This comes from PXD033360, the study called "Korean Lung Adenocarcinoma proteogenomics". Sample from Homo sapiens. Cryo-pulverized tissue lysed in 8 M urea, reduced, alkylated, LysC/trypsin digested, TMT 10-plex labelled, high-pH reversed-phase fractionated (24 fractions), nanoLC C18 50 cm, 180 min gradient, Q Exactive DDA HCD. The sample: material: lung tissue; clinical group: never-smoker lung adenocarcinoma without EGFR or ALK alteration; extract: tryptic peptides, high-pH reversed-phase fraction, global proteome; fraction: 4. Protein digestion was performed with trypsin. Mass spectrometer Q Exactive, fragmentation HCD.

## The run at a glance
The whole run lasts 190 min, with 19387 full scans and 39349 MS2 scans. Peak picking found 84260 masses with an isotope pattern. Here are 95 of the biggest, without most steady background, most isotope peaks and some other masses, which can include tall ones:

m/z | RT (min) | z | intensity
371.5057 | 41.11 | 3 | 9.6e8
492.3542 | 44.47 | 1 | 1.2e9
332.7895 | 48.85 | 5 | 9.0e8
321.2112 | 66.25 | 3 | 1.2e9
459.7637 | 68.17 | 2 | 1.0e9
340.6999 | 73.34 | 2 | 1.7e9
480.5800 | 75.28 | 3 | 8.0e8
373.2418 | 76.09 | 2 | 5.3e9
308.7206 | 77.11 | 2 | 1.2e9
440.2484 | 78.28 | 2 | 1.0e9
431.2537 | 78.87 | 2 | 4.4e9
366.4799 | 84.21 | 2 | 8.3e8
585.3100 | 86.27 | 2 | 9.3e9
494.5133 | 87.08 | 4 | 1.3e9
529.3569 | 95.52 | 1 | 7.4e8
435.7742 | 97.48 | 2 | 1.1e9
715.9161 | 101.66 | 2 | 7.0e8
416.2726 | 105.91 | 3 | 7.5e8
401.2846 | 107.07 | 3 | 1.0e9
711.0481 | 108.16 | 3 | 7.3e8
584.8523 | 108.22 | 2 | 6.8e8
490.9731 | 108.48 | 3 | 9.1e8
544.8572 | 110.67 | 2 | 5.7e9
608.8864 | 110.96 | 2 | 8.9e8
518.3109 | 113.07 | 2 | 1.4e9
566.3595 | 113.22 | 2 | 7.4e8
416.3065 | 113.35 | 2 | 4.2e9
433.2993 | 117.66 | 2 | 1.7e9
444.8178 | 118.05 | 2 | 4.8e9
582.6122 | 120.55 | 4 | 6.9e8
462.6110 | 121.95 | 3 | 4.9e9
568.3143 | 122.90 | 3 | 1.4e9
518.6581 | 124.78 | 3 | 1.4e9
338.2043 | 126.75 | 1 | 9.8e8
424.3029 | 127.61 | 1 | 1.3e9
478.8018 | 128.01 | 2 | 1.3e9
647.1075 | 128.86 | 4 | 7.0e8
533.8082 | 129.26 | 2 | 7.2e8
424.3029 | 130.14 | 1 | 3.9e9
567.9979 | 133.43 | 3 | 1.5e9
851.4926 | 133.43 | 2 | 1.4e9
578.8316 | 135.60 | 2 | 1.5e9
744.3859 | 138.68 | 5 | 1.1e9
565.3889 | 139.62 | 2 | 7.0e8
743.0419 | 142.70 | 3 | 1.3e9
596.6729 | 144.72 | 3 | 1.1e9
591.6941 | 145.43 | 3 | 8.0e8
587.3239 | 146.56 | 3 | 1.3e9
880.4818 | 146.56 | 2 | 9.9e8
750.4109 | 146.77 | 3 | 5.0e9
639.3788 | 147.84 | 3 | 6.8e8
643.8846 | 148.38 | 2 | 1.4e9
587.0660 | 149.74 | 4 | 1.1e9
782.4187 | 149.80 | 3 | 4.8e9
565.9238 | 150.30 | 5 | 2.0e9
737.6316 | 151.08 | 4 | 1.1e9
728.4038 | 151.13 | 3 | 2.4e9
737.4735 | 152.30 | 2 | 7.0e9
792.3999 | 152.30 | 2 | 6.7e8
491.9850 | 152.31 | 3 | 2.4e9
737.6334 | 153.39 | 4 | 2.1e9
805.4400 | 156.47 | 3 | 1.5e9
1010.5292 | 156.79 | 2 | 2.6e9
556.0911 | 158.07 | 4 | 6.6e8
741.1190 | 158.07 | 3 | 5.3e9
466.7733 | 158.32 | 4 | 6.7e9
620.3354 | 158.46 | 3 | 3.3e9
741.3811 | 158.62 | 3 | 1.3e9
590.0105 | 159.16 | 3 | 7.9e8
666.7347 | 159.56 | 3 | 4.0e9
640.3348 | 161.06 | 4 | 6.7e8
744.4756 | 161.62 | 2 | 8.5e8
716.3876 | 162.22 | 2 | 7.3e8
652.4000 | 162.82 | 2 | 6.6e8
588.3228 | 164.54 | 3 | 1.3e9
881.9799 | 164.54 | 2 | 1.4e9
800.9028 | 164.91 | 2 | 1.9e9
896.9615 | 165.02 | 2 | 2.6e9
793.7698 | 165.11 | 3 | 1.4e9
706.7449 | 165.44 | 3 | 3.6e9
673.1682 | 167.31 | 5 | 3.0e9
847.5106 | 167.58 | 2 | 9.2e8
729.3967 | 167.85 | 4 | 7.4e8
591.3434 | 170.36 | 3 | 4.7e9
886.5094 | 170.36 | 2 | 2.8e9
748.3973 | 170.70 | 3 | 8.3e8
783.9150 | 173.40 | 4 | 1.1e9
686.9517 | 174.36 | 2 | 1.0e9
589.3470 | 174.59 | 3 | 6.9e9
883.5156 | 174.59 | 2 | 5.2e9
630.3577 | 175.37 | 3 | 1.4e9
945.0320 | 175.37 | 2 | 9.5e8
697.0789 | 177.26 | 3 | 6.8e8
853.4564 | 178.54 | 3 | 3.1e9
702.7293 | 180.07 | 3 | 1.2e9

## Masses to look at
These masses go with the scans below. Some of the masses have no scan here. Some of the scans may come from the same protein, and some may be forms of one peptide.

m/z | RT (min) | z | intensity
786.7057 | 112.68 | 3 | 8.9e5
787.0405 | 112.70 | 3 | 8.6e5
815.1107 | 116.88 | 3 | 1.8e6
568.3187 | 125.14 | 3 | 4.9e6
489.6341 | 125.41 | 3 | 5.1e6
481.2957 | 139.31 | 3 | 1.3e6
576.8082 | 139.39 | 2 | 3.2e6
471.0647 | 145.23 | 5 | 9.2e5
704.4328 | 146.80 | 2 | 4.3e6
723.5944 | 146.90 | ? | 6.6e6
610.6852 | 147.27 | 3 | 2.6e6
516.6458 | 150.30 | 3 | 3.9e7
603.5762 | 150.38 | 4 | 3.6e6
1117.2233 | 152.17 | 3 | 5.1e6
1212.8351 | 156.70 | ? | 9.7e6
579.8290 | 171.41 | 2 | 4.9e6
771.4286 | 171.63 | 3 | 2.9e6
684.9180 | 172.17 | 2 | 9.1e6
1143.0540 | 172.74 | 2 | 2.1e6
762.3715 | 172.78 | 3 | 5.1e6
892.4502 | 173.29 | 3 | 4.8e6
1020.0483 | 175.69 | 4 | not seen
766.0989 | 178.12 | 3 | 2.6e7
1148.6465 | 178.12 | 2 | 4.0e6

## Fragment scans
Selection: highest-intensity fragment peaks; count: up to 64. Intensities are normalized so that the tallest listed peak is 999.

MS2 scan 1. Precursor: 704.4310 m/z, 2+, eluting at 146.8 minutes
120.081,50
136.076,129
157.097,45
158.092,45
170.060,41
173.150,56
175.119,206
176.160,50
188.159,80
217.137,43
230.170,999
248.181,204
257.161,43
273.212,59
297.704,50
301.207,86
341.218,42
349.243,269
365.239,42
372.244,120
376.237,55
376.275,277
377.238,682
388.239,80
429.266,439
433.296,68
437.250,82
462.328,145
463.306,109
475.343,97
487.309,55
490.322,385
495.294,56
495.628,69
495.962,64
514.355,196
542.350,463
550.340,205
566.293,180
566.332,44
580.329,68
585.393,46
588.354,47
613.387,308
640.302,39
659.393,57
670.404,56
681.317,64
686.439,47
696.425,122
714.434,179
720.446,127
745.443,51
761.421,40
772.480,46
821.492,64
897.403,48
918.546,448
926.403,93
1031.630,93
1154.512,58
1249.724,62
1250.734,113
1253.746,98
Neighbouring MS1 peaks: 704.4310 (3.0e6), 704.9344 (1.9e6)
Putative peptide: (tmt)-FLPTGISSK(tmt) (secure, 99%)
Annotation:
120.081,50 F immonium
136.076,129 none
157.097,45 none
158.092,45 none
170.060,41 none
173.150,56 none
175.119,206 none
176.160,50 none
188.159,80 none
217.137,43 none
230.170,999 cleaved tag
248.181,204 none
257.161,43 none
273.212,59 none
297.704,50 none
301.207,86 none
341.218,42 none
349.243,269 a1
365.239,42 none
372.244,120 none
376.237,55 none
376.275,277 y1
377.238,682 b1
388.239,80 none
429.266,439 none
433.296,68 none
437.250,82 none
462.328,145 a2
463.306,109 y2
475.343,97 none
487.309,55 none
490.322,385 b2
495.294,56 none
495.628,69 none
495.962,64 none
514.355,196 none
542.350,463 none
550.340,205 y3
566.293,180 none
566.332,44 none
580.329,68 none
585.393,46 none
588.354,47 none
613.387,308 none
640.302,39 none
659.393,57 none
670.404,56 none
681.317,64 none
686.439,47 none
696.425,122 none
714.434,179 none
720.446,127 y5
745.443,51 b5
761.421,40 none
772.480,46 none
821.492,64 y6
897.403,48 none
918.546,448 y7
926.403,93 none
1031.630,93 y8
1154.512,58 none
1249.724,62 none
1250.734,113 none
1253.746,98 none

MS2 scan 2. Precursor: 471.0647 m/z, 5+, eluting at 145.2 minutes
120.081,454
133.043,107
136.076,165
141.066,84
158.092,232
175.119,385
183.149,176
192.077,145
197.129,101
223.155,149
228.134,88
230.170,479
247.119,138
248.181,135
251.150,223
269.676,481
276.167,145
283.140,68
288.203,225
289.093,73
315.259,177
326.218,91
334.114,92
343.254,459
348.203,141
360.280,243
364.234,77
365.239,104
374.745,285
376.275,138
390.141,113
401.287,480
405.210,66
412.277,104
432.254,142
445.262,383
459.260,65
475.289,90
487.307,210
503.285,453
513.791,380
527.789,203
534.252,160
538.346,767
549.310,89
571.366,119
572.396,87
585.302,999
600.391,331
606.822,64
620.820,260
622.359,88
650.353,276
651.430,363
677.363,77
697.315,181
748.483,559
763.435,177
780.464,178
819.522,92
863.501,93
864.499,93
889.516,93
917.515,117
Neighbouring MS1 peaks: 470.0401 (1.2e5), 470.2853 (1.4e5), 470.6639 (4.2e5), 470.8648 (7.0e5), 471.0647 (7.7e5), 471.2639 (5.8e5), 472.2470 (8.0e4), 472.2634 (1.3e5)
Putative peptide: (tmt)-IC(cam)FLM(ox)AHDALNAPLHILR at M+1 (favoured, 80%) / (tmt)-IC(cam)FLM(ox)AHDALN(deam)APLHILR (outside chance, 5%)
The extra dalton could be deamidation or an isotope peak.
Annotation under the best match:
120.081,454 F immonium
133.043,107 C(cam) immonium
136.076,165 none
141.066,84 none
158.092,232 y1-NH3
175.119,385 y1
183.149,176 none
192.077,145 none
197.129,101 none
223.155,149 int LH-CO
228.134,88 int LN
230.170,479 cleaved tag
247.119,138 none
248.181,135 none
251.150,223 int LH
269.676,481 y4(2+)
276.167,145 none
283.140,68 int NAP
288.203,225 y2
289.093,73 none
315.259,177 a1
326.218,91 y5(2+)
334.114,92 none
343.254,459 b1
348.203,141 int PLH
360.280,243 none
364.234,77 int LHI
365.239,104 none
374.745,285 y6(2+)
376.275,138 none
390.141,113 none
401.287,480 y3
405.210,66 none
412.277,104 none
432.254,142 none
445.262,383 none
459.260,65 none
475.289,90 a2
487.307,210 none
503.285,453 b2
513.791,380 none
527.789,203 none
534.252,160 none
538.346,767 y4
549.310,89 none
571.366,119 none
572.396,87 none
585.302,999 none
600.391,331 none
606.822,64 none
620.820,260 none
622.359,88 a3
650.353,276 b3
651.430,363 y5
677.363,77 none
697.315,181 none
748.483,559 y6
763.435,177 b4
780.464,178 none
819.522,92 y7
863.501,93 none
864.499,93 none
889.516,93 none
917.515,117 b6-CH4SO

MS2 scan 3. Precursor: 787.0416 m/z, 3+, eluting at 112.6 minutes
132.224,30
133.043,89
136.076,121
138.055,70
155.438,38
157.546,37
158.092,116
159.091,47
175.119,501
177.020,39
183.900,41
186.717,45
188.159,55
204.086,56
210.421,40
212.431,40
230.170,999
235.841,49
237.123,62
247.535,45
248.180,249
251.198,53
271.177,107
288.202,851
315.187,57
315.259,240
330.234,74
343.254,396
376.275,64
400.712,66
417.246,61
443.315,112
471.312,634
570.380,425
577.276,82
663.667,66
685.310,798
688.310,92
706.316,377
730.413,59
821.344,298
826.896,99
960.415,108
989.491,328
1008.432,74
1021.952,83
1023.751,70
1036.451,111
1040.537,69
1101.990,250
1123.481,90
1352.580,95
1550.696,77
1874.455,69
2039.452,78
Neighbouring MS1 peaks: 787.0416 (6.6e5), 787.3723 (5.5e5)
Putative peptide: (tmt)-LQVC(cam)GSDGATYRDEC(cam)ELR at M+1 (secure, 99%)
Annotation:
132.224,30 none
133.043,89 C(cam) immonium
136.076,121 Y immonium
138.055,70 none
155.438,38 none
157.546,37 none
158.092,116 y1-NH3
159.091,47 none
175.119,501 y1
177.020,39 none
183.900,41 none
186.717,45 none
188.159,55 none
204.086,56 none
210.421,40 none
212.431,40 none
230.170,999 cleaved tag
235.841,49 none
237.123,62 none
247.535,45 none
248.180,249 none
251.198,53 none
271.177,107 y2-NH3
288.202,851 y2
315.187,57 none
315.259,240 a1
330.234,74 none
343.254,396 b1
376.275,64 none
400.712,66 none
417.246,61 y3
443.315,112 a2
471.312,634 b2
570.380,425 b3
577.276,82 y4
663.667,66 none
685.310,798 y11(2+)
688.310,92 y5-H2O
706.316,377 y5
730.413,59 b4
821.344,298 y6
826.896,99 b13(2+)
960.415,108 y7-NH3
989.491,328 b7
1008.432,74 y17(2+)
1021.952,83 none
1023.751,70 none
1036.451,111 none
1040.537,69 none
1101.990,250 none
1123.481,90 y8-NH3
1352.580,95 y11-NH3
1550.696,77 none
1874.455,69 none
2039.452,78 none

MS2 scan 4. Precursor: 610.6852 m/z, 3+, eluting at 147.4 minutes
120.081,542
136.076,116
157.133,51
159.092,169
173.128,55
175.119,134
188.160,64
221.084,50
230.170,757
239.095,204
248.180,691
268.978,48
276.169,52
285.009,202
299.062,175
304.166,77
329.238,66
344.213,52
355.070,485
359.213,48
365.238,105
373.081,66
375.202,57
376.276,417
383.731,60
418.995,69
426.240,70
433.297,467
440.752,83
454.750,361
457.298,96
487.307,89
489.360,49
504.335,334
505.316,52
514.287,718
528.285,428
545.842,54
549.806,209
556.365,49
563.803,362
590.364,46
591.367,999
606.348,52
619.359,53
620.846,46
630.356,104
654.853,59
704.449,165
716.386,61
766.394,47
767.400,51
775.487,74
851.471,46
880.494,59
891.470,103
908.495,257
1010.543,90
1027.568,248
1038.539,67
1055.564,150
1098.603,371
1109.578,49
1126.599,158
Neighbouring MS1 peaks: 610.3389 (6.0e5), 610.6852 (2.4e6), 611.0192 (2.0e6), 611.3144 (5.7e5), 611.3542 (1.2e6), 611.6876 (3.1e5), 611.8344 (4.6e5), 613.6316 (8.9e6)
Putative peptide: (tmt)-RGFGFGGFAISAGK(tmt) (secure, 99%)
Annotation:
120.081,542 F immonium
136.076,116 none
157.133,51 none
159.092,169 none
173.128,55 none
175.119,134 none
188.160,64 none
221.084,50 none
230.170,757 cleaved tag
239.095,204 none
248.180,691 none
268.978,48 none
276.169,52 none
285.009,202 none
299.062,175 none
304.166,77 none
329.238,66 none
344.213,52 y5-NH3(2+)
355.070,485 none
359.213,48 none
365.238,105 none
373.081,66 none
375.202,57 none
376.276,417 y1
383.731,60 none
418.995,69 none
426.240,70 b6(2+)
433.297,467 y2
440.752,83 none
454.750,361 b7(2+)
457.298,96 none
487.307,89 y3-NH3
489.360,49 none
504.335,334 y3
505.316,52 none
514.287,718 none
528.285,428 b8(2+)
545.842,54 none
549.806,209 none
556.365,49 none
563.803,362 b9(2+)
590.364,46 b3
591.367,999 y4
606.348,52 none
619.359,53 none
620.846,46 y11(2+)
630.356,104 b4-NH3
654.853,59 b11-H2O(2+)
704.449,165 y5
716.386,61 none
766.394,47 none
767.400,51 none
775.487,74 y6
851.471,46 b6
880.494,59 a7
891.470,103 b7-NH3
908.495,257 b7
1010.543,90 none
1027.568,248 a8
1038.539,67 b8-NH3
1055.564,150 b8
1098.603,371 a9
1109.578,49 b9-NH3
1126.599,158 b9

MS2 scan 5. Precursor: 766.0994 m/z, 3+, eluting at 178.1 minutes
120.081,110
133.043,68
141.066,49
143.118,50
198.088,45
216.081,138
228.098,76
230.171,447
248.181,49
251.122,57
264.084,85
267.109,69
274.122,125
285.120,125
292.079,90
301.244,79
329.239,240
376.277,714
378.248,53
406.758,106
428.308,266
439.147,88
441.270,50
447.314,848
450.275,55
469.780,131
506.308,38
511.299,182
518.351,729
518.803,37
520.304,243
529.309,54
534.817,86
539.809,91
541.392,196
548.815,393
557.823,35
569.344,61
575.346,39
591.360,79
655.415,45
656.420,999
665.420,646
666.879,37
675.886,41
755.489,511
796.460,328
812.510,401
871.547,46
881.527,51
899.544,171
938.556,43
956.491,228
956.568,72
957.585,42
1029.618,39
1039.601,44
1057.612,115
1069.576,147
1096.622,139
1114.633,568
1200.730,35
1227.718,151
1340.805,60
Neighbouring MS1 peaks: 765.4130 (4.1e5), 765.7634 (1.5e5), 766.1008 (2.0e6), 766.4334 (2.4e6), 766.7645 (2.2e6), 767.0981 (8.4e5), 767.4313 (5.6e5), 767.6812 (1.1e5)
Putative peptide: (tmt)-VVLDVGSGTGILC(cam)MFAAK(tmt) (secure, 99%)
Annotation:
120.081,110 F immonium
133.043,68 C(cam) immonium
141.066,49 none
143.118,50 none
198.088,45 none
216.081,138 none
228.098,76 none
230.171,447 cleaved tag
248.181,49 none
251.122,57 none
264.084,85 int C(cam)M-CO
267.109,69 none
274.122,125 int LC(cam)
285.120,125 none
292.079,90 int C(cam)M
301.244,79 a1
329.239,240 b1
376.277,714 y1
378.248,53 none
406.758,106 none
428.308,266 b2
439.147,88 int C(cam)MF
441.270,50 none
447.314,848 y2
450.275,55 none
469.780,131 none
506.308,38 none
511.299,182 none
518.351,729 y3
518.803,37 none
520.304,243 none
529.309,54 none
534.817,86 none
539.809,91 none
541.392,196 b3
548.815,393 none
557.823,35 none
569.344,61 none
575.346,39 none
591.360,79 none
655.415,45 none
656.420,999 b4
665.420,646 y4
666.879,37 none
675.886,41 none
755.489,511 b5
796.460,328 y5
812.510,401 b6
871.547,46 a7
881.527,51 b7-H2O
899.544,171 b7
938.556,43 b8-H2O
956.491,228 y6
956.568,72 b8
957.585,42 none
1029.618,39 a9
1039.601,44 b9-H2O
1057.612,115 b9
1069.576,147 y7
1096.622,139 b10-H2O
1114.633,568 b10
1200.730,35 none
1227.718,151 b11
1340.805,60 b12

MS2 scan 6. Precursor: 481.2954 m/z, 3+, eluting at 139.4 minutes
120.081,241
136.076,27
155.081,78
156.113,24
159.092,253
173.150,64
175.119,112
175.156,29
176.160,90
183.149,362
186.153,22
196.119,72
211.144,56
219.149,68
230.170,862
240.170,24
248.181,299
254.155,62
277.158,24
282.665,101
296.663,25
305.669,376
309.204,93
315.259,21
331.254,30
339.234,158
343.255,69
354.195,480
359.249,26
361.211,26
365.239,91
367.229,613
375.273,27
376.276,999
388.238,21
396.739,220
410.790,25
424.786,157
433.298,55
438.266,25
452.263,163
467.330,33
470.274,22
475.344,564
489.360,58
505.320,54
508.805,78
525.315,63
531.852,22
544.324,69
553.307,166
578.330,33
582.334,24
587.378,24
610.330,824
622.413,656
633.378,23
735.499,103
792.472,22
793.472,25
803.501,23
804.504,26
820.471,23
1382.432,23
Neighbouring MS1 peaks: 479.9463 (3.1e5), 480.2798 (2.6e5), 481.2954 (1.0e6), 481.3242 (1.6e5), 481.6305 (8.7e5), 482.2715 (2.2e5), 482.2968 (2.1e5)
Putative peptide: (tmt)-HWGPIFVK(tmt) (secure, 99%)
Annotation:
120.081,241 F immonium
136.076,27 none
155.081,78 int GP
156.113,24 none
159.092,253 W immonium
173.150,64 none
175.119,112 none
175.156,29 none
176.160,90 none
183.149,362 int PI-CO
186.153,22 none
196.119,72 none
211.144,56 int PI
219.149,68 none
230.170,862 cleaved tag
240.170,24 none
248.181,299 none
254.155,62 none
277.158,24 b2(2+)
282.665,101 none
296.663,25 b3-H2O(2+)
305.669,376 b3(2+)
309.204,93 none
315.259,21 none
331.254,30 none
339.234,158 a1
343.255,69 none
354.195,480 b4(2+)
359.249,26 y1-NH3
361.211,26 none
365.239,91 none
367.229,613 b1
375.273,27 none
376.276,999 y1
388.238,21 none
396.739,220 none
410.790,25 none
424.786,157 none
433.298,55 none
438.266,25 none
452.263,163 none
467.330,33 none
470.274,22 none
475.344,564 y2
489.360,58 none
505.320,54 none
508.805,78 none
525.315,63 a2
531.852,22 none
544.324,69 none
553.307,166 b2
578.330,33 none
582.334,24 a3
587.378,24 none
610.330,824 b3
622.413,656 y3
633.378,23 none
735.499,103 y4
792.472,22 a5
793.472,25 none
803.501,23 none
804.504,26 none
820.471,23 b5
1382.432,23 none

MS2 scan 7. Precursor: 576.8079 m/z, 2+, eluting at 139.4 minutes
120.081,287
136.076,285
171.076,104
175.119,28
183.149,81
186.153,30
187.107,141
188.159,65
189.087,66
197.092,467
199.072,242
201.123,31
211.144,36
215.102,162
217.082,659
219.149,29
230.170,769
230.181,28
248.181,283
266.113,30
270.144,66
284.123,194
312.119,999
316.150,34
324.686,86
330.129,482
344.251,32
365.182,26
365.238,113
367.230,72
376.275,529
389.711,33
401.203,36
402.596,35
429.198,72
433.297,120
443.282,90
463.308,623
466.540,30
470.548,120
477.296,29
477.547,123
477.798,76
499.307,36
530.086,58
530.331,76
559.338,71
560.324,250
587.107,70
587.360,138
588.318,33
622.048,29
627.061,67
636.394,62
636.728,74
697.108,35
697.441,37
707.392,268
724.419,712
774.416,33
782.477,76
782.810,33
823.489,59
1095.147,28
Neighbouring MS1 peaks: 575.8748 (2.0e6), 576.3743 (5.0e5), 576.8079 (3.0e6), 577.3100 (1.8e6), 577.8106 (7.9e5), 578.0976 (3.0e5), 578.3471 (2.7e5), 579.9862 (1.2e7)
Putative peptide: (ac)-ATDVFNSK(tmt) (secure, 98%)
Annotation:
120.081,287 F immonium
136.076,285 none
171.076,104 none
175.119,28 none
183.149,81 none
186.153,30 none
187.107,141 a2
188.159,65 none
189.087,66 int TD-CO
197.092,467 b2-H2O
199.072,242 int TD-H2O
201.123,31 none
211.144,36 none
215.102,162 b2
217.082,659 int TD
219.149,29 none
230.170,769 cleaved tag
230.181,28 none
248.181,283 none
266.113,30 none
270.144,66 none
284.123,194 none
312.119,999 b3-H2O
316.150,34 int TDV
324.686,86 none
330.129,482 b3
344.251,32 none
365.182,26 none
365.238,113 none
367.230,72 none
376.275,529 y1
389.711,33 none
401.203,36 a4
402.596,35 none
429.198,72 b4
433.297,120 none
443.282,90 none
463.308,623 y2
466.540,30 none
470.548,120 none
477.296,29 none
477.547,123 none
477.798,76 none
499.307,36 none
530.086,58 none
530.331,76 none
559.338,71 y3-H2O
560.324,250 y3-NH3
587.107,70 none
587.360,138 none
588.318,33 none
622.048,29 none
627.061,67 none
636.394,62 none
636.728,74 none
697.108,35 none
697.441,37 none
707.392,268 y4-NH3
724.419,712 y4
774.416,33 none
782.477,76 none
782.810,33 none
823.489,59 y5
1095.147,28 none

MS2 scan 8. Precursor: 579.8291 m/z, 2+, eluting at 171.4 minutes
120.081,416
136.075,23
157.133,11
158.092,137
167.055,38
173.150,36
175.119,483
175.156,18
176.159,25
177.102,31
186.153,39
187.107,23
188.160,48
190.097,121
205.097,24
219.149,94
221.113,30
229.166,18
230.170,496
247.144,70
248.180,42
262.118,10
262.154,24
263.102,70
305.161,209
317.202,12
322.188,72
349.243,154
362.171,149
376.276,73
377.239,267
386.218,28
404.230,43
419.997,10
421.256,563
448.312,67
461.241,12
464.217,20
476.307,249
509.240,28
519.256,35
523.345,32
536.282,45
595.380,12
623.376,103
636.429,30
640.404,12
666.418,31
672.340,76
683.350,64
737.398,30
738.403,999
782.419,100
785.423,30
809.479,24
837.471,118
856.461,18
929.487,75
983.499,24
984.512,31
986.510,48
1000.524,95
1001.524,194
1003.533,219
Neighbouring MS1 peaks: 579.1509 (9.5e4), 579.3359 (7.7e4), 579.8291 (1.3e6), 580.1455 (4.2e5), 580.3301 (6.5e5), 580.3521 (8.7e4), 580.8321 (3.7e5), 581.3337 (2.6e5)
Putative peptide: (tmt)-FVFDVFR (secure, 99%)
Annotation:
120.081,416 F immonium
136.075,23 none
157.133,11 none
158.092,137 y1-NH3
167.055,38 none
173.150,36 none
175.119,483 y1
175.156,18 none
176.159,25 none
177.102,31 none
186.153,39 none
187.107,23 none
188.160,48 none
190.097,121 none
205.097,24 none
219.149,94 int VF-CO
221.113,30 none
229.166,18 none
230.170,496 cleaved tag
247.144,70 int VF
248.180,42 none
262.118,10 none
262.154,24 none
263.102,70 int FD
305.161,209 y2-NH3
317.202,12 none
322.188,72 y2
349.243,154 a1
362.171,149 int VFD
376.276,73 none
377.239,267 b1
386.218,28 none
404.230,43 y3-NH3
419.997,10 none
421.256,563 y3
448.312,67 a2
461.241,12 int VFDV
464.217,20 none
476.307,249 b2
509.240,28 int FDVF
519.256,35 y4-NH3
523.345,32 none
536.282,45 y4
595.380,12 a3
623.376,103 b3
636.429,30 none
640.404,12 none
666.418,31 none
672.340,76 none
683.350,64 y5
737.398,30 none
738.403,999 b4
782.419,100 y6
785.423,30 none
809.479,24 a5
837.471,118 b5
856.461,18 none
929.487,75 none
983.499,24 none
984.512,31 none
986.510,48 none
1000.524,95 none
1001.524,194 none
1003.533,219 none

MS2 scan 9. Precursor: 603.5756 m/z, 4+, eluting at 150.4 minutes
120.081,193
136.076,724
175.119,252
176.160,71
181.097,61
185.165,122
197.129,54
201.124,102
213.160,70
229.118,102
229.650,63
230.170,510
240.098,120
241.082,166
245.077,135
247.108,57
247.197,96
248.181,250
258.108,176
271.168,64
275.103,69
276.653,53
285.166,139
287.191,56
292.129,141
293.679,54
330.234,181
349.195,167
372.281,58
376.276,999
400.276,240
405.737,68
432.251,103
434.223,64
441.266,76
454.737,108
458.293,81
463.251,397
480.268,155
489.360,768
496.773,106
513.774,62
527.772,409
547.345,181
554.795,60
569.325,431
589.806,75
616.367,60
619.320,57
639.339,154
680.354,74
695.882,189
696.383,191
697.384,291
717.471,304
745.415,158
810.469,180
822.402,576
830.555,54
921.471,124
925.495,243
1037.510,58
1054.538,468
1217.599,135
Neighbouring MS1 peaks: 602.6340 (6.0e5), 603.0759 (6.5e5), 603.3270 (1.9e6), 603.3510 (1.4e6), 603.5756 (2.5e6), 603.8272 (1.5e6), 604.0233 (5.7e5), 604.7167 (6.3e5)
Putative peptide: (tmt)-GLFC(cam)DVVLVADEQRVPAHR at M+1 (secure, 99%)
Annotation:
120.081,193 F immonium
136.076,724 none
175.119,252 y1
176.160,71 none
181.097,61 none
185.165,122 none
197.129,54 none
201.124,102 none
213.160,70 none
229.118,102 none
229.650,63 none
230.170,510 cleaved tag
240.098,120 none
241.082,166 none
245.077,135 none
247.108,57 none
247.197,96 none
248.181,250 none
258.108,176 none
271.168,64 none
275.103,69 none
276.653,53 none
285.166,139 none
287.191,56 b1
292.129,141 none
293.679,54 none
330.234,181 none
349.195,167 none
372.281,58 a2
376.276,999 none
400.276,240 b2
405.737,68 none
432.251,103 y7(2+)
434.223,64 none
441.266,76 none
454.737,108 none
458.293,81 none
463.251,397 none
480.268,155 y4
489.360,768 none
496.773,106 y8(2+)
513.774,62 none
527.772,409 none
547.345,181 b3
554.795,60 none
569.325,431 none
589.806,75 y10(2+)
616.367,60 none
619.320,57 none
639.339,154 y11(2+)
680.354,74 none
695.882,189 y12(2+)
696.383,191 y12(2+) 13C
697.384,291 none
717.471,304 none
745.415,158 y13(2+)
810.469,180 none
822.402,576 b5
830.555,54 none
921.471,124 b6
925.495,243 none
1037.510,58 none
1054.538,468 none
1217.599,135 none

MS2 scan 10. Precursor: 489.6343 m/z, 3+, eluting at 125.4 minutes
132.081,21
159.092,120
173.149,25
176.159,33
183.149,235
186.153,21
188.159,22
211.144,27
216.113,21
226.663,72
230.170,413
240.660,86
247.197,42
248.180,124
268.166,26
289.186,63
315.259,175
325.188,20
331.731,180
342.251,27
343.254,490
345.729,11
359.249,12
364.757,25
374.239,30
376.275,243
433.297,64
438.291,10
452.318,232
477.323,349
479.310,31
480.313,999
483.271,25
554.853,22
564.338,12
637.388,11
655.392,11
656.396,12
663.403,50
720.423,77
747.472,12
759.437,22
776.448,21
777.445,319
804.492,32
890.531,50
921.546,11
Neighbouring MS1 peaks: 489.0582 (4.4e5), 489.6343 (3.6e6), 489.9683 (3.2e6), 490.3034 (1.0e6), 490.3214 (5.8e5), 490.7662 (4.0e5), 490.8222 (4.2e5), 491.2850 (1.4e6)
Putative peptide: (tmt)-LHPLGGWTK(tmt) (secure, 99%)
Annotation:
132.081,21 none
159.092,120 W immonium
173.149,25 none
176.159,33 none
183.149,235 int PL-CO
186.153,21 none
188.159,22 none
211.144,27 int PL
216.113,21 none
226.663,72 none
230.170,413 cleaved tag
240.660,86 b2(2+)
247.197,42 none
248.180,124 none
268.166,26 int PLG
289.186,63 b3(2+)
315.259,175 a1
325.188,20 int PLGG
331.731,180 none
342.251,27 none
343.254,490 b1
345.729,11 b4(2+)
359.249,12 y1-NH3
364.757,25 none
374.239,30 b5(2+)
376.275,243 y1
433.297,64 none
438.291,10 none
452.318,232 a2
477.323,349 y2
479.310,31 none
480.313,999 b2
483.271,25 none
554.853,22 none
564.338,12 none
637.388,11 none
655.392,11 none
656.396,12 none
663.403,50 y3
720.423,77 y4
747.472,12 b5
759.437,22 y5-H2O
776.448,21 none
777.445,319 y5
804.492,32 b6
890.531,50 y6
921.546,11 none

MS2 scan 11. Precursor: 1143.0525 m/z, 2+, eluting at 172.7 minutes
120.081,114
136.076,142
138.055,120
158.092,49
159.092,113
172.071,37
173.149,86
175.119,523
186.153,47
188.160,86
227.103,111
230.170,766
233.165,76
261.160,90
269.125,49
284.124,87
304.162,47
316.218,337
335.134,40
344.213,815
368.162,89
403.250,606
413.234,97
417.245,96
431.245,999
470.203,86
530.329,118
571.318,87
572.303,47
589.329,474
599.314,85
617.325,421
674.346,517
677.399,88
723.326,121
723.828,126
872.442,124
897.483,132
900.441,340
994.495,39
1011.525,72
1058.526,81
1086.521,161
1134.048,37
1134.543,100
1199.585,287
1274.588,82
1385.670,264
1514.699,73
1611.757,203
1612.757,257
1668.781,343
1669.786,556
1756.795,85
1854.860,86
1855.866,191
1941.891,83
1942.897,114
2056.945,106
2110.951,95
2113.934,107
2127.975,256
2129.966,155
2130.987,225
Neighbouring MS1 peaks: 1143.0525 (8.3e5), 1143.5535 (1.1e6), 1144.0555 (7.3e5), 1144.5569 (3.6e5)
Putative peptide: (tmt)-NSWGPQ(deam)WGMNGYFLIER (secure, 99%)
Annotation:
120.081,114 F immonium
136.076,142 Y immonium
138.055,120 none
158.092,49 y1-NH3
159.092,113 W immonium
172.071,37 int NG
173.149,86 none
175.119,523 y1
186.153,47 none
188.160,86 none
227.103,111 int PQ(deam)
230.170,766 cleaved tag
233.165,76 int FL-CO
261.160,90 int FL
269.125,49 none
284.124,87 int GPQ(deam)
304.162,47 y2
316.218,337 a1
335.134,40 int NGY
344.213,815 b1
368.162,89 int GYF
403.250,606 a2
413.234,97 b2-H2O
417.245,96 y3
431.245,999 b2
470.203,86 int WGPQ(deam)
530.329,118 y4
571.318,87 none
572.303,47 none
589.329,474 a3
599.314,85 b3-H2O
617.325,421 b3
674.346,517 b4
677.399,88 y5
723.326,121 none
723.828,126 none
872.442,124 a6
897.483,132 y7
900.441,340 b6
994.495,39 y8-NH3
1011.525,72 y8
1058.526,81 a7
1086.521,161 b7
1134.048,37 p-H2O(2+)
1134.543,100 p-NH3(2+)
1199.585,287 y10
1274.588,82 b9
1385.670,264 y11
1514.699,73 y12
1611.757,203 y13
1612.757,257 y13 13C
1668.781,343 y14
1669.786,556 y14 13C
1756.795,85 none
1854.860,86 y15
1855.866,191 none
1941.891,83 y16
1942.897,114 y16 13C
2056.945,106 none
2110.951,95 none
2113.934,107 none
2127.975,256 none
2129.966,155 none
2130.987,225 none

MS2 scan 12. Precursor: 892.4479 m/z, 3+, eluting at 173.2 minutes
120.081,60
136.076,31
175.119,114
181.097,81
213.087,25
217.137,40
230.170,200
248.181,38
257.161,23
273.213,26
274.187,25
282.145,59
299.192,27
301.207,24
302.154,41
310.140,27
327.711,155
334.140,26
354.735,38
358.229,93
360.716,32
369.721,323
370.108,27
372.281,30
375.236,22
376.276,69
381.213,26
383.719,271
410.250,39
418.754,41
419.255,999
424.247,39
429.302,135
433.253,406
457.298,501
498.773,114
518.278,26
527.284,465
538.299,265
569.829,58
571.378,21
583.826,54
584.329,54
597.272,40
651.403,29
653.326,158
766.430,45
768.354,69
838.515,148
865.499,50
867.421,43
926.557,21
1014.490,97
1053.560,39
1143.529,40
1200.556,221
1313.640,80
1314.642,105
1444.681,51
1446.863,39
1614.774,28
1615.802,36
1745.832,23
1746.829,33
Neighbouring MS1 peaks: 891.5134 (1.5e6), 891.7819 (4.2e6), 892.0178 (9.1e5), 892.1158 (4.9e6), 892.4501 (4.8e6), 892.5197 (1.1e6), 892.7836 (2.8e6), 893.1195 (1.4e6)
Putative peptide: (tmt)-AGVPM(ox)EVMGLMLGEFVDDYTVR at M+1 (favoured, 70%) / (tmt)-AGVPMEVM(ox)GLMLGEFVDDYTVR at M+1 (outside chance, 15%) / another sequence or form (outside chance, 15%)
The doubt is over which residue is modified.
Annotation under the best match:
120.081,60 F immonium
136.076,31 Y immonium
175.119,114 y1
181.097,81 none
213.087,25 none
217.137,40 none
230.170,200 cleaved tag
248.181,38 none
257.161,23 y2-NH3
273.213,26 a1
274.187,25 y2
282.145,59 none
299.192,27 none
301.207,24 b1
302.154,41 int MGL
310.140,27 none
327.711,155 none
334.140,26 int GEF
354.735,38 none
358.229,93 b2
360.716,32 none
369.721,323 none
370.108,27 none
372.281,30 none
375.236,22 y3
376.276,69 none
381.213,26 none
383.719,271 none
410.250,39 none
418.754,41 none
419.255,999 none
424.247,39 none
429.302,135 a3
433.253,406 none
457.298,501 b3
498.773,114 none
518.278,26 none
527.284,465 none
538.299,265 y4
569.829,58 none
571.378,21 none
583.826,54 none
584.329,54 none
597.272,40 none
651.403,29 none
653.326,158 y5
766.430,45 b6-CH4SO
768.354,69 y6
838.515,148 none
865.499,50 b7-CH4SO
867.421,43 y7
926.557,21 none
1014.490,97 y8
1053.560,39 b9-CH4SO
1143.529,40 y9
1200.556,221 y10
1313.640,80 y11
1314.642,105 y11 13C
1444.681,51 y12
1446.863,39 none
1614.774,28 y14
1615.802,36 none
1745.832,23 y15
1746.829,33 y15 13C

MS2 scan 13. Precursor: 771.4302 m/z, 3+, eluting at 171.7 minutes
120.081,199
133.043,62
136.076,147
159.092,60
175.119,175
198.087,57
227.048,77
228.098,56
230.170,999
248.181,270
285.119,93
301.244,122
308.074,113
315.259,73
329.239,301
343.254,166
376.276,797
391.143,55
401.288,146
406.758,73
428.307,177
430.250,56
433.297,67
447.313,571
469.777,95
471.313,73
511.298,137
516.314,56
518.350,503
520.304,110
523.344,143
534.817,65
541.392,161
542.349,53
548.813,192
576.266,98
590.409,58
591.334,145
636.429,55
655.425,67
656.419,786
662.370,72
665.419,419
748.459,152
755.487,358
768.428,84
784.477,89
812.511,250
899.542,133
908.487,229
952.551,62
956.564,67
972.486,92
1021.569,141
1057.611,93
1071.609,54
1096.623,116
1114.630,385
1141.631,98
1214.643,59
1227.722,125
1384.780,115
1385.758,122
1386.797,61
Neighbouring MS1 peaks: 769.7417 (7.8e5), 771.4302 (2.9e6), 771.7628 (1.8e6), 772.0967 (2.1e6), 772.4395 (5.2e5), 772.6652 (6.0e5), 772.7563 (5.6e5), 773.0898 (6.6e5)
Compared with scan 5, the neutral mass is about 15.99 Da heavier. Recurring here: scan 5's b8, b9, b10, b11, y1, y2, y3 and y4. Shifted by that mass: scan 5's y6 to 972.49.
Putative peptide: (tmt)-VVLDVGSGTGILC(cam)M(ox)FAAK(tmt) (secure, 99%)
Annotation:
120.081,199 F immonium
133.043,62 C(cam) immonium
136.076,147 none
159.092,60 none
175.119,175 none
198.087,57 none
227.048,77 none
228.098,56 none
230.170,999 cleaved tag
248.181,270 none
285.119,93 none
301.244,122 a1
308.074,113 int C(cam)M(ox)
315.259,73 none
329.239,301 b1
343.254,166 none
376.276,797 y1
391.143,55 none
401.288,146 none
406.758,73 none
428.307,177 b2
430.250,56 none
433.297,67 none
447.313,571 y2
469.777,95 none
471.313,73 none
511.298,137 none
516.314,56 none
518.350,503 y3
520.304,110 none
523.344,143 none
534.817,65 none
541.392,161 b3
542.349,53 none
548.813,192 none
576.266,98 none
590.409,58 none
591.334,145 none
636.429,55 none
655.425,67 none
656.419,786 b4
662.370,72 none
665.419,419 y4
748.459,152 y5-CH4SO
755.487,358 b5
768.428,84 none
784.477,89 none
812.511,250 b6
899.542,133 b7
908.487,229 y6-CH4SO
952.551,62 none
956.564,67 b8
972.486,92 y6
1021.569,141 y7-CH4SO
1057.611,93 b9
1071.609,54 none
1096.623,116 b10-H2O
1114.630,385 b10
1141.631,98 none
1214.643,59 none
1227.722,125 b11
1384.780,115 none
1385.758,122 none
1386.797,61 none

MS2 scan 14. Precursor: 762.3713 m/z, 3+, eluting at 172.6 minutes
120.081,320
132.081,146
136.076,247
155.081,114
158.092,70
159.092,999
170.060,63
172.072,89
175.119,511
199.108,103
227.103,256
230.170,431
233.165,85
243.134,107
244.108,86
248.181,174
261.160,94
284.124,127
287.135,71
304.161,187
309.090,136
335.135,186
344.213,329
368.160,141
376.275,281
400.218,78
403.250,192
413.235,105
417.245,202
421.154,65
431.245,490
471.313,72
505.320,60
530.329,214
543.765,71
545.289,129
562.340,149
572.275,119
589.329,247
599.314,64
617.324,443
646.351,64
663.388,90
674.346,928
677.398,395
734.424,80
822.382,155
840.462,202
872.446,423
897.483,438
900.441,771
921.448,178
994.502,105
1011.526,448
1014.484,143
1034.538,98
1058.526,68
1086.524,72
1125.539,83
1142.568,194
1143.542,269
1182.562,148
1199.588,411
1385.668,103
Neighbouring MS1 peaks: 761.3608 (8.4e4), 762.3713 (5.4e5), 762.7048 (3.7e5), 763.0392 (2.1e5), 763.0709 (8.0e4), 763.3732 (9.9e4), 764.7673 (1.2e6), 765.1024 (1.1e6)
The same neutral mass as scan 11, at another charge and at about the same time. The peaks in common include that scan's y2, y3, y4, y5, y7, y8, y10 and y11.
Putative peptide: (tmt)-NSWGPQ(deam)WGMNGYFLIER (secure, 98%)
Annotation:
120.081,320 F immonium
132.081,146 none
136.076,247 Y immonium
155.081,114 int GP
158.092,70 y1-NH3
159.092,999 W immonium
170.060,63 none
172.072,89 int NG
175.119,511 y1
199.108,103 int PQ(deam)-CO
227.103,256 int PQ(deam)
230.170,431 cleaved tag
233.165,85 int FL-CO
243.134,107 int IE
244.108,86 int WG
248.181,174 none
261.160,94 int FL
284.124,127 int GPQ(deam)
287.135,71 y2-NH3
304.161,187 y2
309.090,136 none
335.135,186 int NGY
344.213,329 b1
368.160,141 int GYF
376.275,281 none
400.218,78 y3-NH3
403.250,192 a2
413.235,105 b2-H2O
417.245,202 y3
421.154,65 none
431.245,490 b2
471.313,72 none
505.320,60 none
530.329,214 y4
543.765,71 none
545.289,129 none
562.340,149 none
572.275,119 none
589.329,247 a3
599.314,64 b3-H2O
617.324,443 b3
646.351,64 a4
663.388,90 none
674.346,928 b4
677.398,395 y5
734.424,80 none
822.382,155 none
840.462,202 y6
872.446,423 a6
897.483,438 y7
900.441,771 b6
921.448,178 none
994.502,105 y8-NH3
1011.526,448 y8
1014.484,143 none
1034.538,98 none
1058.526,68 a7
1086.524,72 b7
1125.539,83 b8-H2O
1142.568,194 y9
1143.542,269 b8
1182.562,148 y10-NH3
1199.588,411 y10
1385.668,103 y11

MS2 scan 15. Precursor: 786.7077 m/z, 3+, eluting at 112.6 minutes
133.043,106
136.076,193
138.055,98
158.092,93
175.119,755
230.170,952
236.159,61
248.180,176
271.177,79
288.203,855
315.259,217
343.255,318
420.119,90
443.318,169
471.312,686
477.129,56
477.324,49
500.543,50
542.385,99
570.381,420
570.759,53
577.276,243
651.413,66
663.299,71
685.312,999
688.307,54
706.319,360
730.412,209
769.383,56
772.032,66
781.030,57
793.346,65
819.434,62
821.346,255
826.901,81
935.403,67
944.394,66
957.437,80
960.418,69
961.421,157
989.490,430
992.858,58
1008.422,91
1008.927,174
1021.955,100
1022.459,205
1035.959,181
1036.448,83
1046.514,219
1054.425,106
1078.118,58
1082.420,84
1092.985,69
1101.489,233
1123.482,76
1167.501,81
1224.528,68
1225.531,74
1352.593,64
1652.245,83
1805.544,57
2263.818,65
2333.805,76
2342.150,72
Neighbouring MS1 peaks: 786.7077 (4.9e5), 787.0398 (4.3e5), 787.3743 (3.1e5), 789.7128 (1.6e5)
Putative peptide: (tmt)-LQVC(cam)GSDGATYRDEC(cam)ELR (secure, 99%)
Annotation:
133.043,106 C(cam) immonium
136.076,193 Y immonium
138.055,98 none
158.092,93 y1-NH3
175.119,755 y1
230.170,952 cleaved tag
236.159,61 none
248.180,176 none
271.177,79 y2-NH3
288.203,855 y2
315.259,217 a1
343.255,318 b1
420.119,90 int C(cam)GSD
443.318,169 a2
471.312,686 b2
477.129,56 none
477.324,49 none
500.543,50 none
542.385,99 a3
570.381,420 b3
570.759,53 y8(2+)
577.276,243 y4
651.413,66 none
663.299,71 none
685.312,999 y11(2+)
688.307,54 y5-H2O
706.319,360 y5
730.412,209 b4
769.383,56 b12(2+)
772.032,66 none
781.030,57 p-NH3(3+)
793.346,65 none
819.434,62 none
821.346,255 y6
826.901,81 b13(2+)
935.403,67 y16-H2O(2+)
944.394,66 y16(2+)
957.437,80 none
960.418,69 y7-NH3
961.421,157 none
989.490,430 b7
992.858,58 none
1008.422,91 y17(2+)
1008.927,174 y17(2+) 13C
1021.955,100 none
1022.459,205 none
1035.959,181 b16(2+)
1036.448,83 none
1046.514,219 b8
1054.425,106 none
1078.118,58 none
1082.420,84 none
1092.985,69 none
1101.489,233 none
1123.482,76 y8-NH3
1167.501,81 none
1224.528,68 y9-NH3
1225.531,74 y9-NH3 13C
1352.593,64 y11-NH3
1652.245,83 none
1805.544,57 none
2263.818,65 none
2333.805,76 none
2342.150,72 none

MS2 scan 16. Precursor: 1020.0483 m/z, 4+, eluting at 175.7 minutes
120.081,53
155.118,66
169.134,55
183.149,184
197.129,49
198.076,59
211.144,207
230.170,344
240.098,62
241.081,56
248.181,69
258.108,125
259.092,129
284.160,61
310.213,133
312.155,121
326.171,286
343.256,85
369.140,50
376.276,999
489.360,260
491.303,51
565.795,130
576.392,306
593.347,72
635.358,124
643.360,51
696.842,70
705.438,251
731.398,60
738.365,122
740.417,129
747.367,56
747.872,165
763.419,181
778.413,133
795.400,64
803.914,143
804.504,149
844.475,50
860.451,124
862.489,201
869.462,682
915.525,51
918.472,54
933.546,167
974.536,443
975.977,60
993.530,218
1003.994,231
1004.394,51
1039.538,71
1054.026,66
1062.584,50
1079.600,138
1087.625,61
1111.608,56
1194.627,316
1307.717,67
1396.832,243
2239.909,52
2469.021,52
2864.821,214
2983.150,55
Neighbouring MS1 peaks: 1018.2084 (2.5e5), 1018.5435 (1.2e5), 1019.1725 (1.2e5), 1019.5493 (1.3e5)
Putative peptide: (tmt)-EYLQVMHFDTLLDDGVINM(ox)SIPIVLPVSAEDK(tmt) at M+1 (favoured, 80%) / (tmt)-EYLQVMHFDTLLDDGVIN(deam)M(ox)SIPIVLPVSAEDK(tmt) (outside chance, 5%)
The extra dalton could be deamidation or an isotope peak.
Annotation under the best match:
120.081,53 F immonium
155.118,66 none
169.134,55 none
183.149,184 none
197.129,49 none
198.076,59 none
211.144,207 none
230.170,344 cleaved tag
240.098,62 none
241.081,56 none
248.181,69 none
258.108,125 none
259.092,129 none
284.160,61 int PVS
310.213,133 int PIV
312.155,121 none
326.171,286 none
343.256,85 none
369.140,50 none
376.276,999 y1
489.360,260 none
491.303,51 y2
565.795,130 b7(2+)
576.392,306 none
593.347,72 none
635.358,124 b3
643.360,51 none
696.842,70 b9(2+)
705.438,251 none
731.398,60 none
738.365,122 b10-H2O(2+)
740.417,129 none
747.367,56 b10(2+)
747.872,165 b10(2+) 13C
763.419,181 b4
778.413,133 y5
795.400,64 b11-NH3(2+)
803.914,143 b11(2+)
804.504,149 none
844.475,50 b5-H2O
860.451,124 b12(2+)
862.489,201 b5
869.462,682 none
915.525,51 none
918.472,54 none
933.546,167 none
974.536,443 y7
975.977,60 none
993.530,218 b6
1003.994,231 b15(2+)
1004.394,51 none
1039.538,71 none
1054.026,66 none
1062.584,50 none
1079.600,138 none
1087.625,61 y8
1111.608,56 none
1194.627,316 none
1307.717,67 none
1396.832,243 y11
2239.909,52 none
2469.021,52 none
2864.821,214 none
2983.150,55 none

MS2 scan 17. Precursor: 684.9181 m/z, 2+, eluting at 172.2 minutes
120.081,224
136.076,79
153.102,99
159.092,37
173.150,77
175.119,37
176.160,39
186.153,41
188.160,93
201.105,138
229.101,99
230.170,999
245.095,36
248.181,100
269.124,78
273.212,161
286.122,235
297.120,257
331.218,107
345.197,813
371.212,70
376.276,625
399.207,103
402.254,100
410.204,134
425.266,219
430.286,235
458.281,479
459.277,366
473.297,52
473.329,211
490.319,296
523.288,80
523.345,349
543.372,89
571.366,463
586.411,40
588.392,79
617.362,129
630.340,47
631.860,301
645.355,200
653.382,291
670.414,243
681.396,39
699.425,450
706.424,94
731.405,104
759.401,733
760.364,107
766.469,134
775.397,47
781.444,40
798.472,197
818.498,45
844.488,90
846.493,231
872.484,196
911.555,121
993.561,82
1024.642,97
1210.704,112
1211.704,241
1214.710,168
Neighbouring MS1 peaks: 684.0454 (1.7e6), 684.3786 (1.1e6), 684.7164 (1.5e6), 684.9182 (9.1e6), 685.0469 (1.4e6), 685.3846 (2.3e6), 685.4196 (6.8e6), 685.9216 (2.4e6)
Putative peptide: (tmt)-DLLQFFK(tmt) (secure, 99%)
Annotation:
120.081,224 F immonium
136.076,79 none
153.102,99 none
159.092,37 none
173.150,77 none
175.119,37 none
176.160,39 none
186.153,41 none
188.160,93 none
201.105,138 none
229.101,99 none
230.170,999 cleaved tag
245.095,36 none
248.181,100 none
269.124,78 none
273.212,161 none
286.122,235 none
297.120,257 none
331.218,107 none
345.197,813 b1
371.212,70 none
376.276,625 y1
399.207,103 none
402.254,100 none
410.204,134 none
425.266,219 none
430.286,235 a2
458.281,479 b2
459.277,366 none
473.297,52 none
473.329,211 none
490.319,296 none
523.288,80 none
523.345,349 y2
543.372,89 a3
571.366,463 b3
586.411,40 none
588.392,79 none
617.362,129 none
630.340,47 none
631.860,301 none
645.355,200 none
653.382,291 y3-NH3
670.414,243 y3
681.396,39 none
699.425,450 b4
706.424,94 none
731.405,104 none
759.401,733 none
760.364,107 none
766.469,134 none
775.397,47 none
781.444,40 y4-NH3
798.472,197 y4
818.498,45 a5
844.488,90 none
846.493,231 b5
872.484,196 none
911.555,121 y5
993.561,82 b6
1024.642,97 y6
1210.704,112 none
1211.704,241 none
1214.710,168 none

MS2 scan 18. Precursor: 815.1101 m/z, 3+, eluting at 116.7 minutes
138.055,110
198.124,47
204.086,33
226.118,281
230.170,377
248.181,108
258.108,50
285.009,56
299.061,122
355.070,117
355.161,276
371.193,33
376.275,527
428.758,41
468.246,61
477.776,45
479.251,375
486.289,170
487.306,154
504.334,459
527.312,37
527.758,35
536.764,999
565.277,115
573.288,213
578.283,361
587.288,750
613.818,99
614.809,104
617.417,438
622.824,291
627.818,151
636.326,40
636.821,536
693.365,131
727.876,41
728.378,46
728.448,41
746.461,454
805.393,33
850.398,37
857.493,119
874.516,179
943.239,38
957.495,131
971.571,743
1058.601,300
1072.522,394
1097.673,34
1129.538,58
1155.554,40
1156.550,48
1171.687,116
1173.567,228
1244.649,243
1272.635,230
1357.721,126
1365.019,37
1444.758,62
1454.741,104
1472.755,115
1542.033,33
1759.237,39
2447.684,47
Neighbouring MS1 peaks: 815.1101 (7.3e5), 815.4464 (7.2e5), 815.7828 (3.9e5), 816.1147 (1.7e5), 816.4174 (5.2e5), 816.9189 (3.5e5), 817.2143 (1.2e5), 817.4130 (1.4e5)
Putative peptide: (tmt)-RASPNSDDTVLSPQELQK(tmt) (secure, 99%)
Annotation:
138.055,110 none
198.124,47 int PQ-CO
204.086,33 none
226.118,281 int PQ
230.170,377 cleaved tag
248.181,108 none
258.108,50 int QE
285.009,56 none
299.061,122 none
355.070,117 none
355.161,276 int PQE
371.193,33 int QEL
376.275,527 y1
428.758,41 y5-H2O(2+)
468.246,61 int PQEL
477.776,45 y6-NH3(2+)
479.251,375 b7(2+)
486.289,170 y6(2+)
487.306,154 y2-NH3
504.334,459 y2
527.312,37 b3-NH3
527.758,35 b8-H2O(2+)
536.764,999 b8(2+)
565.277,115 none
573.288,213 none
578.283,361 b9-H2O(2+)
587.288,750 b9(2+)
613.818,99 none
614.809,104 none
617.417,438 y3
622.824,291 none
627.818,151 b10-H2O(2+)
636.326,40 none
636.821,536 b10(2+)
693.365,131 b11(2+)
727.876,41 b12-H2O(2+)
728.378,46 b12-H2O(2+) 13C
728.448,41 y4-H2O
746.461,454 y4
805.393,33 none
850.398,37 none
857.493,119 y5-NH3
874.516,179 y5
943.239,38 none
957.495,131 b7
971.571,743 y6
1058.601,300 y7
1072.522,394 b8
1097.673,34 none
1129.538,58 none
1155.554,40 b9-H2O
1156.550,48 b9-NH3
1171.687,116 y8
1173.567,228 b9
1244.649,243 a10
1272.635,230 b10
1357.721,126 none
1365.019,37 none
1444.758,62 a12
1454.741,104 b12-H2O
1472.755,115 b12
1542.033,33 none
1759.237,39 none
2447.684,47 none

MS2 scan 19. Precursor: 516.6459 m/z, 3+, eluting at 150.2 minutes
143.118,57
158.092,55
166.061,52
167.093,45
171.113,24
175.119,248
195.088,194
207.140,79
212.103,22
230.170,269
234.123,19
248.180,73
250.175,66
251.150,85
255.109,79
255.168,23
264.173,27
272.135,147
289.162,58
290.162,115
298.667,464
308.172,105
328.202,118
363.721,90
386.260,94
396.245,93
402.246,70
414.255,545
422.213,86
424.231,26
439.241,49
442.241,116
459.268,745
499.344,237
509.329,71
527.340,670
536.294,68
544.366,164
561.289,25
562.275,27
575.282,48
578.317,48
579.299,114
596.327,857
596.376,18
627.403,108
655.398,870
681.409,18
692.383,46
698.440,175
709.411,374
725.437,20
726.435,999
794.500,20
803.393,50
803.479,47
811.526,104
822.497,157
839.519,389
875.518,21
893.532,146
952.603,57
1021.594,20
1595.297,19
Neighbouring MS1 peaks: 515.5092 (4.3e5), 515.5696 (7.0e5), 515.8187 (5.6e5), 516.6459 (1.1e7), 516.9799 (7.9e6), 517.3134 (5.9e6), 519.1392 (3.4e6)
Putative peptide: (tmt)-PSIQALIHGLNR (secure, 99%)
Annotation:
143.118,57 int GL-CO
158.092,55 y1-NH3
166.061,52 none
167.093,45 int HG-CO
171.113,24 int GL
175.119,248 y1
195.088,194 int HG
207.140,79 none
212.103,22 none
230.170,269 cleaved tag
234.123,19 none
248.180,73 none
250.175,66 none
251.150,85 int IH
255.109,79 none
255.168,23 none
264.173,27 none
272.135,147 y2-NH3
289.162,58 y2
290.162,115 none
298.667,464 y5(2+)
308.172,105 int IHG
328.202,118 none
363.721,90 none
386.260,94 a2
396.245,93 b2-H2O
402.246,70 y3
414.255,545 b2
422.213,86 int HGLN
424.231,26 none
439.241,49 none
442.241,116 y4-NH3
459.268,745 y4
499.344,237 a3
509.329,71 b3-H2O
527.340,670 b3
536.294,68 none
544.366,164 none
561.289,25 none
562.275,27 none
575.282,48 none
578.317,48 none
579.299,114 y5-NH3
596.327,857 y5
596.376,18 none
627.403,108 a4
655.398,870 b4
681.409,18 none
692.383,46 y6-NH3
698.440,175 a5
709.411,374 y6
725.437,20 none
726.435,999 b5
794.500,20 none
803.393,50 none
803.479,47 none
811.526,104 a6
822.497,157 y7
839.519,389 b6
875.518,21 none
893.532,146 y8
952.603,57 b7
1021.594,20 y9
1595.297,19 none

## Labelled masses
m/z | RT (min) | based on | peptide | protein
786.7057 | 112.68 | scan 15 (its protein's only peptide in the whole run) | (tmt)-LQVC(cam)GSDGATYRDEC(cam)ELR | FSTL3 (rests on one peptide)
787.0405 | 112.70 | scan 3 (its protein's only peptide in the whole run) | (tmt)-LQVC(cam)GSDGATYRDEC(cam)ELR at M+1 | FSTL3 (rests on one peptide)
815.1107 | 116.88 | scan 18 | (tmt)-RASPNSDDTVLSPQELQK(tmt) | ARMCX3
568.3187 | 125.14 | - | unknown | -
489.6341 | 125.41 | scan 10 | (tmt)-LHPLGGWTK(tmt) | PAPSS2 (or a close relative)
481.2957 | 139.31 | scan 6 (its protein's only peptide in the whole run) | (tmt)-HWGPIFVK(tmt) | STON2 (rests on one peptide)
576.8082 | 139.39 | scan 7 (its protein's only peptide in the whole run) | (ac)-ATDVFNSK(tmt) | TNFAIP8 (rests on one peptide)
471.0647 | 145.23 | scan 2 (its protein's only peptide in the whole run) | (tmt)-IC(cam)FLM(ox)AHDALNAPLHILR at M+1 (uncertain) | ZZEF1 (rests on one peptide)
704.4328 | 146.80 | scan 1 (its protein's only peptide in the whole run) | (tmt)-FLPTGISSK(tmt) | ZZEF1 (rests on one peptide)
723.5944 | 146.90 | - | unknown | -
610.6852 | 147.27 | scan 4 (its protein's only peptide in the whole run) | (tmt)-RGFGFGGFAISAGK(tmt) | DDX42 (rests on one peptide)
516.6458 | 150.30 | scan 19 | (tmt)-PSIQALIHGLNR | PSMD14
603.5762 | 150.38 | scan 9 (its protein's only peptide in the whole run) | (tmt)-GLFC(cam)DVVLVADEQRVPAHR at M+1 | KLHL36 (rests on one peptide)
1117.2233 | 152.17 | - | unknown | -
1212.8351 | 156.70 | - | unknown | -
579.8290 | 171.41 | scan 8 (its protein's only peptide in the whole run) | (tmt)-FVFDVFR | UAP1L1 (rests on one peptide)
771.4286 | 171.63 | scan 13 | (tmt)-VVLDVGSGTGILC(cam)M(ox)FAAK(tmt) | PRMT1
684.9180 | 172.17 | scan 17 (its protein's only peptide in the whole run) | (tmt)-DLLQFFK(tmt) | USP7 (rests on one peptide)
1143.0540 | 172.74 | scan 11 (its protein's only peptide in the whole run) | (tmt)-NSWGPQ(deam)WGMNGYFLIER | CTSH (rests on one peptide)
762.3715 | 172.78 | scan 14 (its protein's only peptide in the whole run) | (tmt)-NSWGPQ(deam)WGMNGYFLIER | CTSH (rests on one peptide)
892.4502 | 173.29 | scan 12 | (tmt)-AGVPM(ox)EVMGLMLGEFVDDYTVR at M+1 (site uncertain) | PSMD14
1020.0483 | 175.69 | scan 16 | (tmt)-EYLQVMHFDTLLDDGVINM(ox)SIPIVLPVSAEDK(tmt) at M+1 (uncertain) | PAPSS2
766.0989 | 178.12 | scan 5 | (tmt)-VVLDVGSGTGILC(cam)MFAAK(tmt) | PRMT1
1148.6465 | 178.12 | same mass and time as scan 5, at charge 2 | (tmt)-VVLDVGSGTGILC(cam)MFAAK(tmt) | PRMT1

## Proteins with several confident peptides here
- Scans 1 and 2: 2 peptides of Zinc finger ZZ-type and EF-hand domain-containing protein 1 (ZZEF1, O43149). These scans cover residues 1430-1438 and 2465-2482 of its 2961 residues.
- Scans 10 and 16: 2 peptides of Bifunctional 3'-phosphoadenosine 5'-phosphosulfate synthase 2 (PAPSS2, O95340). These scans cover residues 276-307 and 441-449 of its 614 residues. 1 of the peptides could also come from a close relative.
- Scans 12 and 19: 2 peptides of 26S proteasome non-ATPase regulatory subunit 14 (PSMD14, O00487). These scans cover residues 47-68 and 187-198 of its 310 residues.